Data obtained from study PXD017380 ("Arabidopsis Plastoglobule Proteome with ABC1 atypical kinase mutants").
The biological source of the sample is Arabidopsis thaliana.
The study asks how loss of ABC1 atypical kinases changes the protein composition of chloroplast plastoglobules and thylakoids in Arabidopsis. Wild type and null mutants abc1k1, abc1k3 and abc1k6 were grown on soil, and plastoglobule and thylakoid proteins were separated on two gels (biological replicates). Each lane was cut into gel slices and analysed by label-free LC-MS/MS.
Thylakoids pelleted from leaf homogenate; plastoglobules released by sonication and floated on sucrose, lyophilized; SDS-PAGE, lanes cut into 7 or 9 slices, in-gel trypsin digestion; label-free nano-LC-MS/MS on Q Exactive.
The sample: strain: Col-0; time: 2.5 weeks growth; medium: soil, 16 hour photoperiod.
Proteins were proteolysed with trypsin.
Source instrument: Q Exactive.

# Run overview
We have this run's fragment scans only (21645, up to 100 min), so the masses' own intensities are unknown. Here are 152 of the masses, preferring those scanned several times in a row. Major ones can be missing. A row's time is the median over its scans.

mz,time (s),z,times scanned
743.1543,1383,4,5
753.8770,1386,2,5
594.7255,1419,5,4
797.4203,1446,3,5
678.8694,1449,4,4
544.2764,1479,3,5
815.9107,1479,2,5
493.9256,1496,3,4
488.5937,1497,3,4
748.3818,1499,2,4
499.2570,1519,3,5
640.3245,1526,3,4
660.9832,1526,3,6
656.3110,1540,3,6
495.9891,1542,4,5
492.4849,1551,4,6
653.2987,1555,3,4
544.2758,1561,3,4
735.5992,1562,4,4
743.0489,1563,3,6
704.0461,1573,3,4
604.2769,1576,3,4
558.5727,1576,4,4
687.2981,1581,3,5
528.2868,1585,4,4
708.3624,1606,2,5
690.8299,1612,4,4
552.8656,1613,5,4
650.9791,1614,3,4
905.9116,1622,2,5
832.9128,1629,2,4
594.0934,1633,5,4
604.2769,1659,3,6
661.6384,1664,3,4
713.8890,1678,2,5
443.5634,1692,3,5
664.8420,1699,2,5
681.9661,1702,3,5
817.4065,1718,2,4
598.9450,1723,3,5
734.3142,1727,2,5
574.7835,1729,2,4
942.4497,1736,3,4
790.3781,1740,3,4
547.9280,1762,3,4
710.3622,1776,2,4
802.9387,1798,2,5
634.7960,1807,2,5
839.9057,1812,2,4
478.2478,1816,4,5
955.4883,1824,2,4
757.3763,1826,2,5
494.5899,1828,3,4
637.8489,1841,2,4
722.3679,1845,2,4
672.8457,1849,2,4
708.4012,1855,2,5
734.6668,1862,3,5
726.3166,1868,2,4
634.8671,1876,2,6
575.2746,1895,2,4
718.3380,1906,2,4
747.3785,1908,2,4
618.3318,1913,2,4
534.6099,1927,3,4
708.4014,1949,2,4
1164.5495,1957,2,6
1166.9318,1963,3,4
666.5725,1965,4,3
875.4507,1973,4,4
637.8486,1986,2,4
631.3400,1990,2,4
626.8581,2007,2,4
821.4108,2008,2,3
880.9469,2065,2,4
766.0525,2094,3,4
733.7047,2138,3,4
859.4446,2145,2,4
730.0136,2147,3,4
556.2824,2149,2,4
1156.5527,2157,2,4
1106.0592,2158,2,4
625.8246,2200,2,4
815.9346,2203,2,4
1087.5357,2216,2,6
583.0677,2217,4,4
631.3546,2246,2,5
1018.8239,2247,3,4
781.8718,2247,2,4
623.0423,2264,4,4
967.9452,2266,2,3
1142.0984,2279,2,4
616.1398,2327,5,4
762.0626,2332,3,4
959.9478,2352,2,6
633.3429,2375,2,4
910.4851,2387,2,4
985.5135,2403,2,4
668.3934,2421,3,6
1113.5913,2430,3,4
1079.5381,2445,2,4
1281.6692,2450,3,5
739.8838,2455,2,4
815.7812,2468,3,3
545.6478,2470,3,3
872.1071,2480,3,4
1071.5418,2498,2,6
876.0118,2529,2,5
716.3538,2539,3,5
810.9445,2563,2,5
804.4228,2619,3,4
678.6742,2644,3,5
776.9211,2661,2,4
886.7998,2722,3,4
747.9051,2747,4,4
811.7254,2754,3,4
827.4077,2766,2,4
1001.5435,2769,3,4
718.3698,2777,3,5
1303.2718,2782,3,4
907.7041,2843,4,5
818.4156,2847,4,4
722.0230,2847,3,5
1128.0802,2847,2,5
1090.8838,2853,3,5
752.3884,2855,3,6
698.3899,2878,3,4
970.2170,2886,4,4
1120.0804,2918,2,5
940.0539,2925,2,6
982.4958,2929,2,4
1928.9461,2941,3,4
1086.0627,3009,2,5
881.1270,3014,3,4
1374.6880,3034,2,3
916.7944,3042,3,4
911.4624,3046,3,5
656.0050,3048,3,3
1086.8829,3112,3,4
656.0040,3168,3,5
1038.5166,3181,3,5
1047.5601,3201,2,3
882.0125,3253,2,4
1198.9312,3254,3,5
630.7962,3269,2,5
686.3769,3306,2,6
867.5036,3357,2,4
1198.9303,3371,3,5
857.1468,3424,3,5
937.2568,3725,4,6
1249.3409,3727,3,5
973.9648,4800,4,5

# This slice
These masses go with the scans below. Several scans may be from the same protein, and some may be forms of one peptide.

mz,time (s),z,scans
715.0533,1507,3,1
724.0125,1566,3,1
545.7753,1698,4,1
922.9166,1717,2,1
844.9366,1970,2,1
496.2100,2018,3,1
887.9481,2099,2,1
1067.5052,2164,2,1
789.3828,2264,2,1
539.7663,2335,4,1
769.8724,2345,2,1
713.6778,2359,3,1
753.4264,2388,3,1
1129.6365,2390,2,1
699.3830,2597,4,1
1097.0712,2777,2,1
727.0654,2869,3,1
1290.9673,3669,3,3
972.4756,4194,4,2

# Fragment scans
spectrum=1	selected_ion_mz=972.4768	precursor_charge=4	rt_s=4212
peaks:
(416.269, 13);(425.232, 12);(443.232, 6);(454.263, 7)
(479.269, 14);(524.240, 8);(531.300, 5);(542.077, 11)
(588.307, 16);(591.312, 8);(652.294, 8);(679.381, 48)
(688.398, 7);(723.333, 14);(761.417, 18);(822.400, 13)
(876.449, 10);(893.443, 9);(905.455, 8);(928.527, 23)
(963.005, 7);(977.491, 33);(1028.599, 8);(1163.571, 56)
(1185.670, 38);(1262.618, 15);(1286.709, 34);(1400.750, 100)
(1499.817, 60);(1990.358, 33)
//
Annotated peaks: nothing assigned
Top hit: no reliable match
Several fragments fit a peptide of similar m/z: EVTIVNTGTVLQVGDGIAR/2 at m/z 971.54, with y6 588.31, y9 928.53, y13 1286.71, y14 1400.75, y15 1499.82

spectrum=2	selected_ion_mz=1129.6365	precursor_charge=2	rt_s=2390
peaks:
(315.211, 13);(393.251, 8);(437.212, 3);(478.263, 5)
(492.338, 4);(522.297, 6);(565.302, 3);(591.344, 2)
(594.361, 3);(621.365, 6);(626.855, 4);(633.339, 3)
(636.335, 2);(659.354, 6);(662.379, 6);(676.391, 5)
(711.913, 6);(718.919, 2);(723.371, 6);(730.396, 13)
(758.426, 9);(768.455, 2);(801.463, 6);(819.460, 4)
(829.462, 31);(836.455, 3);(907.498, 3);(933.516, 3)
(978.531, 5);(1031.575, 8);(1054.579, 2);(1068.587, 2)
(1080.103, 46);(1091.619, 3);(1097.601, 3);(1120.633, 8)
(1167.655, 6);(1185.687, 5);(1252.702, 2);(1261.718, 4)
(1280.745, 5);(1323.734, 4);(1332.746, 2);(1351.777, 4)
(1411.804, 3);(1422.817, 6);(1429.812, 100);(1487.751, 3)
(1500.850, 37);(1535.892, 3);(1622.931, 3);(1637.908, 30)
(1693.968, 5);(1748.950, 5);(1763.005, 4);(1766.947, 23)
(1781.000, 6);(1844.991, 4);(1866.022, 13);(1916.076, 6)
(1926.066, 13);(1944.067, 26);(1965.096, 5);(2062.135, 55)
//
Annotated peaks:
* 393.25 = b4
* 478.26 = y4
* 522.30 = int. PPVVE
* 565.30 = y5
* 621.37 = b6
* 633.34 = int. PVVEHA
* 636.34 = y6
* 659.35 = int. PPVVEH
* 676.39 = b14 2+
* 711.91 = b15 2+
* 723.37 = y7
* 758.43 = b7
* 768.46 = b16 2+
* 801.46 = a8
* 819.46 = y17 2+
* 829.46 = b8
* 836.46 = y8
* 907.50 = y9
* 933.52 = y19 2+
* 978.53 = y10
* 1031.58 = y21 2+
* 1054.58 = b11
* 1080.10 = y22 2+
* 1091.62 = y11
* 1120.63 = prec-H2O 2+
* 1167.66 = b12
* 1261.72 = y13
* 1280.75 = b13
* 1332.75 = y14
* 1351.78 = b14
* 1411.80 = y15-H2O
* 1422.82 = b15
* 1429.81 = y15
* 1500.85 = y16
* 1535.89 = b16
* 1622.93 = b17
* 1637.91 = y17
* 1693.97 = b18
* 1748.95 = y18-H2O
* 1763.01 = b19-H2O
* 1766.95 = y18
* 1781.00 = b19
* 1866.02 = y19
* 1916.08 = a20
* 1926.07 = b20-H2O
* 1944.07 = b20
* 1965.10 = y20
* 2062.14 = y21
Top hit: VPPVVEHAPAGLIAALSASYPAK (99%)
From: Protein TIC 55, chloroplastic (TIC55, Q9SK50)

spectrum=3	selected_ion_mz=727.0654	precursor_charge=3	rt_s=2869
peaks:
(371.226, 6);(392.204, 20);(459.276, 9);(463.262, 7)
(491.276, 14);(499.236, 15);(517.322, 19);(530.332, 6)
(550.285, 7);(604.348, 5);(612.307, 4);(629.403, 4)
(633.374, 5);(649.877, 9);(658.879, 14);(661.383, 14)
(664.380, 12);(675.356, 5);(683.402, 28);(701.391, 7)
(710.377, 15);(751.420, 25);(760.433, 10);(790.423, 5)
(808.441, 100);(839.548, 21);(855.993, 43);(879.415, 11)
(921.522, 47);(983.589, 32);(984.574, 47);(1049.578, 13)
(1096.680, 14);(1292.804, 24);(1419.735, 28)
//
Annotated peaks:
* 499.24 = int. PSWQ
* 517.32 = y5
* 661.38 = b6
* 664.38 = y6
* 675.36 = int. PFFVPS
* 710.38 = y13 2+
* 751.42 = y7
* 760.43 = b7
* 790.42 = y8-H2O
* 808.44 = y8
* 921.52 = y9
* 1049.58 = y10
* 1419.74 = y13
Top hit: LGVPFFVPSWQIGSFGAITR (90%)
From: Probable zinc metalloprotease EGY2, chloroplastic (EGY2, Q9FFK3)

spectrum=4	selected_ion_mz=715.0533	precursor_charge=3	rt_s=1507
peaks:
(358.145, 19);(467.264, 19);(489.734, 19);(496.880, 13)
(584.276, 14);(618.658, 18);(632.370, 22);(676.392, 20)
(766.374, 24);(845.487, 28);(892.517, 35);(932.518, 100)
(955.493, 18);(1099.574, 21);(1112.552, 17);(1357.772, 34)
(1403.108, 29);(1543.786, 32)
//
Annotated peaks:
* 632.37 = y5
* 845.49 = y8
* 932.52 = y9
* 1112.55 = b12
Top hit: DGTSPTVKPAASVSGGVETVKR (60%)
From: T1N15.25 (Q9LP61), if the peptide is right

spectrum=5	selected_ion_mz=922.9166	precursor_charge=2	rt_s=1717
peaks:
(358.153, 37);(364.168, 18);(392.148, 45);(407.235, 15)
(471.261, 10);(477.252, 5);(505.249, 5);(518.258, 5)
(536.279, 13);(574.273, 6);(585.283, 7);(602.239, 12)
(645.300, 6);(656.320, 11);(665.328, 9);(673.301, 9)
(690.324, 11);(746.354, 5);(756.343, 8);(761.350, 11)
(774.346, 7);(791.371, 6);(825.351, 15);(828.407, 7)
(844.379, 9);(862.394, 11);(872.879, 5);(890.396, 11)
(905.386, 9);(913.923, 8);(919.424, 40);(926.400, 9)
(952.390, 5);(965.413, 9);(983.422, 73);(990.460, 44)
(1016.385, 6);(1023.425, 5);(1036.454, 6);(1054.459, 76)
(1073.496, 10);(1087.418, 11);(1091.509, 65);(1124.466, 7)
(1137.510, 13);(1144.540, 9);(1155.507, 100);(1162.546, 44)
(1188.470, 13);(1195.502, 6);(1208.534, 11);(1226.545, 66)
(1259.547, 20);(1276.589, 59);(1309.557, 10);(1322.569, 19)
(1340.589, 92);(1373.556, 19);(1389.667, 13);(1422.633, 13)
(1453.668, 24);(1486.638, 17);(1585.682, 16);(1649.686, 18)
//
Annotated peaks: nothing assigned
Top hit: no peptide assigned

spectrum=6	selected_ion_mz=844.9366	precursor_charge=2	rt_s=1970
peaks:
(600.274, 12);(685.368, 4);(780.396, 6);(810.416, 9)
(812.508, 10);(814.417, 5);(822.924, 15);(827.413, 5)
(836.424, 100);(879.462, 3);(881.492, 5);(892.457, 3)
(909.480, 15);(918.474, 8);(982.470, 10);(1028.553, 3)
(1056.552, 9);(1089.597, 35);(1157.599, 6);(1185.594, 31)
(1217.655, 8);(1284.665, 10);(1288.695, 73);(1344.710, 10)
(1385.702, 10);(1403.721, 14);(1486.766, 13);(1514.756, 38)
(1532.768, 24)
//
Annotated peaks:
* 600.27 = b5
* 780.40 = y6
* 810.42 = b7
* 836.42 = prec-NH3 2+
* 879.46 = y7
* 881.49 = a8
* 892.46 = b8-NH3
* 909.48 = b8
* 1028.55 = a9
* 1056.55 = b9
* 1089.60 = y9
* 1157.60 = a10
* 1185.59 = b10
* 1217.66 = y10
* 1284.67 = b11
* 1288.70 = y11
* 1385.70 = b12
* 1403.72 = y12
* 1486.77 = a13
* 1514.76 = b13
* 1532.77 = y13
Top hit: REDAQPLVFEVTER (99%)
From: Protein TIC 55, chloroplastic (TIC55, Q9SK50)

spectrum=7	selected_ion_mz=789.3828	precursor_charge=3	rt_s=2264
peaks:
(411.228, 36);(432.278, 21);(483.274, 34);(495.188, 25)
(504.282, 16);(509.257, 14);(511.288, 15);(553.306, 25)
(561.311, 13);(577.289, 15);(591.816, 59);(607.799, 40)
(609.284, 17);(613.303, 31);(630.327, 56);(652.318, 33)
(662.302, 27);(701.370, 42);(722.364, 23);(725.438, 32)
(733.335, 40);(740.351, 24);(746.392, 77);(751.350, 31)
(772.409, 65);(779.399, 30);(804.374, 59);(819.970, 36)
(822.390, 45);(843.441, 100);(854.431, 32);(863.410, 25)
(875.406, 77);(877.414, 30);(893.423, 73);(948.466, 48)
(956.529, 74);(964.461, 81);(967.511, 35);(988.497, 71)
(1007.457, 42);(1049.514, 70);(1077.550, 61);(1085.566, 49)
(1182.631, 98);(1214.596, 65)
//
Annotated peaks: nothing assigned
Top hit: no confident match

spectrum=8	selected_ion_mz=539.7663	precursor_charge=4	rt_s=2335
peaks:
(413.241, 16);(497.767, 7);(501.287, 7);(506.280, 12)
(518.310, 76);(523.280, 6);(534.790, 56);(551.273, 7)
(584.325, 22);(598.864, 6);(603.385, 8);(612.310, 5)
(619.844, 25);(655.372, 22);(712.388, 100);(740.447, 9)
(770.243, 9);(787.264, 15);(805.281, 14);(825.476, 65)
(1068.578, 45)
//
Annotated peaks:
* 413.24 = y7 2+
* 497.77 = y8-NH3 2+
* 501.29 = y4-NH3
* 506.28 = y8 2+
* 518.31 = y4
* 534.79 = y9 2+
* 584.33 = y10 2+
* 619.84 = y11 2+
* 655.37 = y5
* 712.39 = y6
* 787.26 = b9-H2O
* 805.28 = b9
* 825.48 = y7
* 1068.58 = y9
Top hit: AGSMDNGDGIAVGWLGHPVFR (90%)
From: Photosystem II CP47 reaction center protein (psbB, P56777)

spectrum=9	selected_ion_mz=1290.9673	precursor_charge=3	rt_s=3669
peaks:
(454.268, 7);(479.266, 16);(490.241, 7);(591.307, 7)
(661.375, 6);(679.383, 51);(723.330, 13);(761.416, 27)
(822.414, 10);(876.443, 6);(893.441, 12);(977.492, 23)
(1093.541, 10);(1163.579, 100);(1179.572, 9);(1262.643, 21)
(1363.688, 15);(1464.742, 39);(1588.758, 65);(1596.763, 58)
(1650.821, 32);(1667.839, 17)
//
Annotated peaks: nothing assigned
Top hit: unassigned

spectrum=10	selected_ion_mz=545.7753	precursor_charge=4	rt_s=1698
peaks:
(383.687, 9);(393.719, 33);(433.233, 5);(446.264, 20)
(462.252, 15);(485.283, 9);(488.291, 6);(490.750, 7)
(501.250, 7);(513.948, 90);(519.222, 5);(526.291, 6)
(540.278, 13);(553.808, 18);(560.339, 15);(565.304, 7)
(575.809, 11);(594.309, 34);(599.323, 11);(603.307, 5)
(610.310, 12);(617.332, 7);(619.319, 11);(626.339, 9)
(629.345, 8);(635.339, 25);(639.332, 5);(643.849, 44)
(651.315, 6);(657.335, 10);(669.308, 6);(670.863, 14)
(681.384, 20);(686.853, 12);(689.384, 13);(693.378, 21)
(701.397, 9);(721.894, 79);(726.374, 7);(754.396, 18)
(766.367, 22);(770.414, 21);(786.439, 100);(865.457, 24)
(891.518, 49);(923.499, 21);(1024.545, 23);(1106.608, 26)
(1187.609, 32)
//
Annotated peaks: nothing assigned
Top hit: no confident match

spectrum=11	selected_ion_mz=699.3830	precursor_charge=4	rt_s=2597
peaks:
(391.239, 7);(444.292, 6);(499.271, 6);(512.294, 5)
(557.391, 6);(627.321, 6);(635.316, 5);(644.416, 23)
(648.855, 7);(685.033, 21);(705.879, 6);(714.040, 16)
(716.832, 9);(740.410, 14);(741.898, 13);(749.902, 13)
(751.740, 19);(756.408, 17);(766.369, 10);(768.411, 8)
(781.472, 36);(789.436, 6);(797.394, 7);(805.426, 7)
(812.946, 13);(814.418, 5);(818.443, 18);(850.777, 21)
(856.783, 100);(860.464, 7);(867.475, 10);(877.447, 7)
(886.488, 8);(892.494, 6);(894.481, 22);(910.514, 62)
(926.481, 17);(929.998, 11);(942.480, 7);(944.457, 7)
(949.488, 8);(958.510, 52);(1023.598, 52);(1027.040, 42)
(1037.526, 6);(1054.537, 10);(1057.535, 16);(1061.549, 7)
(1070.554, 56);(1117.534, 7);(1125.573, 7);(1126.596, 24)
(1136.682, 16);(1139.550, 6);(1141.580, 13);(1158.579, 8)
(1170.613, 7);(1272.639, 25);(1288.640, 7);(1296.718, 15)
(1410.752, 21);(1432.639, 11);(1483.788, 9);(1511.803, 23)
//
Annotated peaks:
* 391.24 = y7 2+
* 444.29 = y4
* 512.29 = y9 2+
* 644.42 = y6
* 648.86 = y11 2+
* 685.03 = y18 3+
* 705.88 = y12 2+
* 714.04 = y19 3+
* 749.90 = b14 2+
* 751.74 = y20 3+
* 756.41 = y13 2+
* 781.47 = y7
* 789.44 = y21 3+
* 812.95 = y14 2+
* 818.44 = y22 3+
* 856.78 = y23 3+
* 877.45 = b16-H2O 2+
* 886.49 = y15 2+
* 892.49 = y8-H2O
* 894.48 = y24 3+
* 910.51 = y8
* 930.00 = y16 2+
* 958.51 = y17 2+
* 1023.60 = y9
* 1027.04 = y18 2+
* 1061.55 = y19-H2O 2+
* 1070.55 = y19 2+
* 1136.68 = y10
* 1170.61 = b11
* 1296.72 = y11
* 1410.75 = y12
* 1511.80 = y13
Top hit: LIDSIISHGSFLTNC(+57.02)LIEHSIVGIR (99%)
From: Glucose-1-phosphate adenylyltransferase large subunit 1, chloroplastic (ADG2, P55229)

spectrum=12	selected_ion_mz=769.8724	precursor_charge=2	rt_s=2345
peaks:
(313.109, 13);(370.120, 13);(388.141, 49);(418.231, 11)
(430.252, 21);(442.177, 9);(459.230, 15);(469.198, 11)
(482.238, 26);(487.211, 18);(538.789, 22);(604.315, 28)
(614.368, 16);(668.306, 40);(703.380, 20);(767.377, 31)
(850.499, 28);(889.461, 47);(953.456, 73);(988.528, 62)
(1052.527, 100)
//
Annotated peaks:
* 313.11 = b3-H2O
* 388.14 = b4
* 418.23 = y4-CH4SO
* 469.20 = b5-H2O
* 487.21 = b5
* 668.31 = y5
* 703.38 = y6-CH4SO
* 767.38 = y6
* 889.46 = y7-CH4SO
* 953.46 = y7
* 988.53 = y8-CH4SO
* 1052.53 = y8
Top hit: DSQGVVWVWM(+15.99)STK (90%)
From: Protein TIC 55, chloroplastic (TIC55, Q9SK50)

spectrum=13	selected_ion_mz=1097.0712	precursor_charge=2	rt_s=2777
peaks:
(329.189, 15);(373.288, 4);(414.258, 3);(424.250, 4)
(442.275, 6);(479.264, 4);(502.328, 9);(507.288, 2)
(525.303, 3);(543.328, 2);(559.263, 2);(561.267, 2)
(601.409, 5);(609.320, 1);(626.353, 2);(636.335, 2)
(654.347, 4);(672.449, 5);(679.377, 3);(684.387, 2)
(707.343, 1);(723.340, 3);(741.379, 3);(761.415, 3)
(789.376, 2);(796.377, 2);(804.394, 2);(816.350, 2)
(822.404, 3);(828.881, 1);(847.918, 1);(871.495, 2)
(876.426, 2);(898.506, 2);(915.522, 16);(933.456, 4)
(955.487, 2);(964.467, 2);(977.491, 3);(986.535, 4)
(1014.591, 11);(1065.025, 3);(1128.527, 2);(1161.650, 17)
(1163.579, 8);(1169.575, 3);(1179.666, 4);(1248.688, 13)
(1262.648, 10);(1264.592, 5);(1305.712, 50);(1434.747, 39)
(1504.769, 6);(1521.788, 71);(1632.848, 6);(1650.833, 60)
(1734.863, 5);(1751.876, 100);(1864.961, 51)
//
Annotated peaks:
* 329.19 = b4
* 373.29 = y3
* 424.25 = b5-H2O
* 442.28 = b5
* 502.33 = y4
* 525.30 = b6-H2O
* 654.35 = b7-H2O
* 741.38 = b8-H2O
* 898.51 = y8-NH3
* 915.52 = y8
* 1014.59 = y9
* 1161.65 = y10
* 1248.69 = y11
* 1305.71 = y12
* 1434.75 = y13
* 1504.77 = y14-NH3
* 1521.79 = y14
* 1650.83 = y15
* 1734.86 = y16-NH3
* 1751.88 = y16
* 1864.96 = y17
Top hit: SAGILTESEGSFVNEAVELLK (99%)
From: Glutamate--tRNA ligase, chloroplastic/mitochondrial (OVA3, Q9FEA2)

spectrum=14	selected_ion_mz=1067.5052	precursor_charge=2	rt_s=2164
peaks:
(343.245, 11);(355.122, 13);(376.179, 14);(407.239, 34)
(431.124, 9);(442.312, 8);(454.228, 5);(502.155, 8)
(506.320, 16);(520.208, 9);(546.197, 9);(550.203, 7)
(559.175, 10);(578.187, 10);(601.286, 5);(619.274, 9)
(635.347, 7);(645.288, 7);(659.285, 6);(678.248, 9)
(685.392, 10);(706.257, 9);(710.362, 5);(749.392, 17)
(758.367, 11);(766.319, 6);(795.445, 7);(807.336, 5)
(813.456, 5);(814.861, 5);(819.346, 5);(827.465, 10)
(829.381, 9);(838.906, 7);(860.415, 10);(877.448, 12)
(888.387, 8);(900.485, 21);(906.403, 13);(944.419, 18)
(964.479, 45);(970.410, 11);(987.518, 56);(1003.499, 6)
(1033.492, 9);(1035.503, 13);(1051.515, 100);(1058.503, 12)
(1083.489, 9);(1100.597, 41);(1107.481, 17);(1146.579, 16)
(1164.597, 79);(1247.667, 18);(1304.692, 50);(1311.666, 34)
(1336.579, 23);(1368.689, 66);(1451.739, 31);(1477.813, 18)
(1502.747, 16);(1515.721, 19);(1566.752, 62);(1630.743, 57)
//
Annotated peaks:
* 407.24 = y3
* 520.21 = int. FEQD
* 619.27 = b5
* 635.35 = y5
* 685.39 = y6-CH4SO
* 749.39 = y6
* 758.37 = y13 2+
* 766.32 = b6
* 860.42 = y7-NH3
* 877.45 = y7
* 900.49 = y8-CH4SO
* 906.40 = b8-CH4SO
* 944.42 = y16 2+
* 964.48 = y8
* 970.41 = b8
* 987.52 = y9-CH4SO
* 1033.49 = y9-H2O
* 1035.50 = prec-CH4SO 2+
* 1051.52 = y9
* 1058.50 = prec-H2O 2+
* 1083.49 = b9
* 1100.60 = y10-CH4SO
* 1146.58 = y10-H2O
* 1164.60 = y10
* 1247.67 = y11-CH4SO
* 1304.69 = y12-CH4SO
* 1311.67 = y11
* 1368.69 = y12
* 1515.72 = y13
* 1566.75 = y14-CH4SO
* 1630.74 = y14
Top hit: VFEQDM(+15.99)GFLSSQNEVLM(+15.99)K (90%)
From: Protein TIC 55, chloroplastic (TIC55, Q9SK50)

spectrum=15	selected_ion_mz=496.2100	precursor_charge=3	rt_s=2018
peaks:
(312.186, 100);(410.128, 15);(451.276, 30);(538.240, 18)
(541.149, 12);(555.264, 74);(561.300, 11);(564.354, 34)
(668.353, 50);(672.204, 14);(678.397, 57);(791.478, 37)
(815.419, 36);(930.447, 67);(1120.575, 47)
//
Annotated peaks:
* 538.24 = y4-NH3
* 555.26 = y4
* 668.35 = y5
* 672.20 = b5
* 815.42 = y6
* 930.45 = y7
Top hit: M(+15.99)DYMDFIQDHR (60%); else MDYM(+15.99)DFIQDHR (30%)
From: Glucose-1-phosphate adenylyltransferase large subunit 1, chloroplastic (ADG2, P55229)

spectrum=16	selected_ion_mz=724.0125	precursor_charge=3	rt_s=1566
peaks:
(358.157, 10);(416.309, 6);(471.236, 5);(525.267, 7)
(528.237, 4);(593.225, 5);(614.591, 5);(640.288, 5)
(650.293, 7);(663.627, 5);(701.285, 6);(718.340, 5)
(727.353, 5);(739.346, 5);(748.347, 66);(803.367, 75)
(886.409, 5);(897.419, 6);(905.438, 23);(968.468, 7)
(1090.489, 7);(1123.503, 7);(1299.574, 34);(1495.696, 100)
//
Annotated peaks:
* 525.27 = y4
* 640.29 = y5
* 650.29 = y11 2+
* 718.34 = prec-NH3 3+
* 739.35 = y13-H2O 2+
* 748.35 = y13 2+
* 803.37 = y14-H2O 2+
* 897.42 = y7
* 905.44 = y16 2+
* 968.47 = y8
* 1299.57 = y11
* 1495.70 = y13
Top hit: SSSVSVQPVSEDAKEDYQSK (90%)
From: Alanine--tRNA ligase, chloroplastic/mitochondrial (EMB86, Q9FFC7)

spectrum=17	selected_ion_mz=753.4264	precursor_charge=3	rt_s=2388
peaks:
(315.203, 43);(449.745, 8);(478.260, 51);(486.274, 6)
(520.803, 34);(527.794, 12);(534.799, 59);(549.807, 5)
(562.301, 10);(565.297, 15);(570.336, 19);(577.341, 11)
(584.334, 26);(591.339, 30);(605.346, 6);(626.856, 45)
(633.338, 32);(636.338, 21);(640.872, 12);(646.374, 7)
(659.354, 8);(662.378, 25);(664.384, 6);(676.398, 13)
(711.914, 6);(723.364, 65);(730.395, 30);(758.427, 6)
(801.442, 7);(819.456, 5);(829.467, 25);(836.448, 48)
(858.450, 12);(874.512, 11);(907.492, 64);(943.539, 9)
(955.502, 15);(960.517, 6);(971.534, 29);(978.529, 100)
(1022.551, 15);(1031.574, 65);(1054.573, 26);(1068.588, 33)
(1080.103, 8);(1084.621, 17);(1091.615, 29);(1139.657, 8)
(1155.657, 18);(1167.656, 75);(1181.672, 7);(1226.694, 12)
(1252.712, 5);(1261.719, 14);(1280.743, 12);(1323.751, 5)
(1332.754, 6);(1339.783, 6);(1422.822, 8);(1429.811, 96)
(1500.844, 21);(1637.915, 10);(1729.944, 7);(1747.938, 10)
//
Same neutral mass as scan 2, at another charge and at about the same time. The peaks in common include that scan's y13, y14, y15, y16, y17, y17 2+, y21 2+ and y22 2+.
Annotated peaks:
* 315.20 = y3
* 478.26 = y4
* 527.79 = b11 2+
* 562.30 = int. PVVEH
* 565.30 = y5
* 584.33 = b12 2+
* 633.34 = int. PVVEHA
* 636.34 = y6
* 640.87 = b13 2+
* 659.35 = int. PPVVEH
* 676.40 = b14 2+
* 711.91 = b15 2+
* 723.36 = y7
* 758.43 = b7
* 819.46 = y17 2+
* 829.47 = b8
* 836.45 = y8
* 907.49 = y9
* 960.52 = y10-H2O
* 978.53 = y10
* 1022.55 = y21-H2O 2+
* 1031.57 = y21 2+
* 1054.57 = b11
* 1080.10 = y22 2+
* 1091.62 = y11
* 1139.66 = a12
* 1167.66 = b12
* 1261.72 = y13
* 1280.74 = b13
* 1332.75 = y14
* 1422.82 = b15
* 1429.81 = y15
* 1500.84 = y16
* 1637.92 = y17
Top hit: VPPVVEHAPAGLIAALSASYPAK (99%)
From: Protein TIC 55, chloroplastic (TIC55, Q9SK50)

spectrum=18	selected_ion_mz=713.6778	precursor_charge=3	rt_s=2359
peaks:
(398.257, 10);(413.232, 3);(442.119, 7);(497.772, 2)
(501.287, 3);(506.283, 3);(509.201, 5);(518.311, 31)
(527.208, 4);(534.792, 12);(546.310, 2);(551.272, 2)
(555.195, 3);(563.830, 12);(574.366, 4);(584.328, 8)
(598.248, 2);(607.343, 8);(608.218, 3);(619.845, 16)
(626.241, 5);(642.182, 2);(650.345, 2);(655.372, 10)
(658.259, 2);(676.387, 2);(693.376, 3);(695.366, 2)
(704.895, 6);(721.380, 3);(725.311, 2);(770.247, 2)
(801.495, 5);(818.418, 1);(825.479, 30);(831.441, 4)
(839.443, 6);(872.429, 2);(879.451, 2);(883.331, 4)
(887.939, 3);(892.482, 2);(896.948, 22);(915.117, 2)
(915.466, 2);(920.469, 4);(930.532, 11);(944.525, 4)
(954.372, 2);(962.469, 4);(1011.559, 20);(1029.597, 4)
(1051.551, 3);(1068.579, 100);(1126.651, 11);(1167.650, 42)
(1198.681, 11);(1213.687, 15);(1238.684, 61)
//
Against scan 8, this peptide measures about 17.02 Da lighter. The peaks in common include that scan's y4, y5, y7, y8 2+, y9, y9 2+, y10 2+ and y11 2+.
Annotated peaks:
* 497.77 = y8-NH3 2+
* 501.29 = y4-NH3
* 506.28 = y8 2+
* 518.31 = y4
* 534.79 = y9 2+
* 584.33 = y10 2+
* 619.85 = y11 2+
* 655.37 = y5
* 676.39 = y12 2+
* 695.37 = y6-NH3
* 704.90 = y13 2+
* 770.25 = b9-H2O
* 825.48 = y7
* 883.33 = b10-H2O
* 887.94 = y17-H2O 2+
* 896.95 = y17 2+
* 954.37 = b11-H2O
* 962.47 = y18 2+
* 1011.56 = y8
* 1051.55 = y9-NH3
* 1068.58 = y9
* 1167.65 = y10
* 1238.68 = y11
Top hit: AGSMDN(-17.03)GDGIAVGWLGHPVFR (70%)
From: Photosystem II CP47 reaction center protein (psbB, P56777), if the peptide is right

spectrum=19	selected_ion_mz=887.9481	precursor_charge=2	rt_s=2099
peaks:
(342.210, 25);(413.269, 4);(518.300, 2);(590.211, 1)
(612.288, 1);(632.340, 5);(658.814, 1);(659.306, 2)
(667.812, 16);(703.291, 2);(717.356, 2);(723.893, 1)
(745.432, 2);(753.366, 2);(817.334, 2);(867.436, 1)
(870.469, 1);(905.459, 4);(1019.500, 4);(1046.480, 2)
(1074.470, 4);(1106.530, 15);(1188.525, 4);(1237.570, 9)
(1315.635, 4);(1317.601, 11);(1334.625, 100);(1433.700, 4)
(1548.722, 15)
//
Annotated peaks:
* 342.21 = b3
* 518.30 = y5
* 590.21 = int. PMSNC(+57.02)
* 632.34 = y6
* 658.81 = y12-H2O 2+
* 659.31 = y12-NH3 2+
* 667.81 = y12 2+
* 703.29 = int. PMSNC(+57.02)I
* 717.36 = y13 2+
* 745.43 = y7
* 905.46 = y8
* 1019.50 = y9
* 1106.53 = y10
* 1237.57 = y11
* 1317.60 = y12-NH3
* 1334.63 = y12
* 1433.70 = y13
* 1548.72 = y14
Top hit: LIDVPMSNC(+57.02)INSGINK (99%)
From: Glucose-1-phosphate adenylyltransferase large subunit 1, chloroplastic (ADG2, P55229)

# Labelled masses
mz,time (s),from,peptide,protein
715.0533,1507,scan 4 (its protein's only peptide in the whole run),DGTSPTVKPAASVSGGVETVKR (uncertain),"T1N15.25 (Q9LP61), if the peptide is right (rests on one peptide)"
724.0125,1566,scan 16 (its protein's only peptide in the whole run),SSSVSVQPVSEDAKEDYQSK,EMB86 (rests on one peptide)
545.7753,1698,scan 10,no label,-
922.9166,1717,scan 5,no label,-
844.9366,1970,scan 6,REDAQPLVFEVTER,TIC55
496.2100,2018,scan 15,M(+15.99)DYMDFIQDHR (site uncertain),ADG2
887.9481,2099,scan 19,LIDVPMSNC(+57.02)INSGINK,ADG2
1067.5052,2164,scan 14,VFEQDM(+15.99)GFLSSQNEVLM(+15.99)K,TIC55
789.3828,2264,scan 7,no label,-
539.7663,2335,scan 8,AGSMDNGDGIAVGWLGHPVFR,psbB
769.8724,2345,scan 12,DSQGVVWVWM(+15.99)STK,TIC55
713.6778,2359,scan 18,AGSMDN(-17.03)GDGIAVGWLGHPVFR (uncertain),"psbB, if the peptide is right"
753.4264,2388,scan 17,VPPVVEHAPAGLIAALSASYPAK,TIC55
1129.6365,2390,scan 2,VPPVVEHAPAGLIAALSASYPAK,TIC55
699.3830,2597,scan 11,LIDSIISHGSFLTNC(+57.02)LIEHSIVGIR,ADG2
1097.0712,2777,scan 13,SAGILTESEGSFVNEAVELLK,OVA3
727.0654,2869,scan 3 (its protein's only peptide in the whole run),LGVPFFVPSWQIGSFGAITR,EGY2 (rests on one peptide)
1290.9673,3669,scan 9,no label,-
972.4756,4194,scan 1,no label,-

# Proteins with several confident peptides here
- Scans 2, 6, 12, 14 and 17: 4 peptides of Protein TIC 55, chloroplastic (TIC55, Q9SK50). These scans cover residues 186-198, 256-269, 359-376 and 423-445 of its 539 residues.
- Scans 11, 15 and 19: 3 peptides of Glucose-1-phosphate adenylyltransferase large subunit 1, chloroplastic (ADG2, P55229). These scans cover residues 123-138, 223-233 and 399-423 of its 522 residues.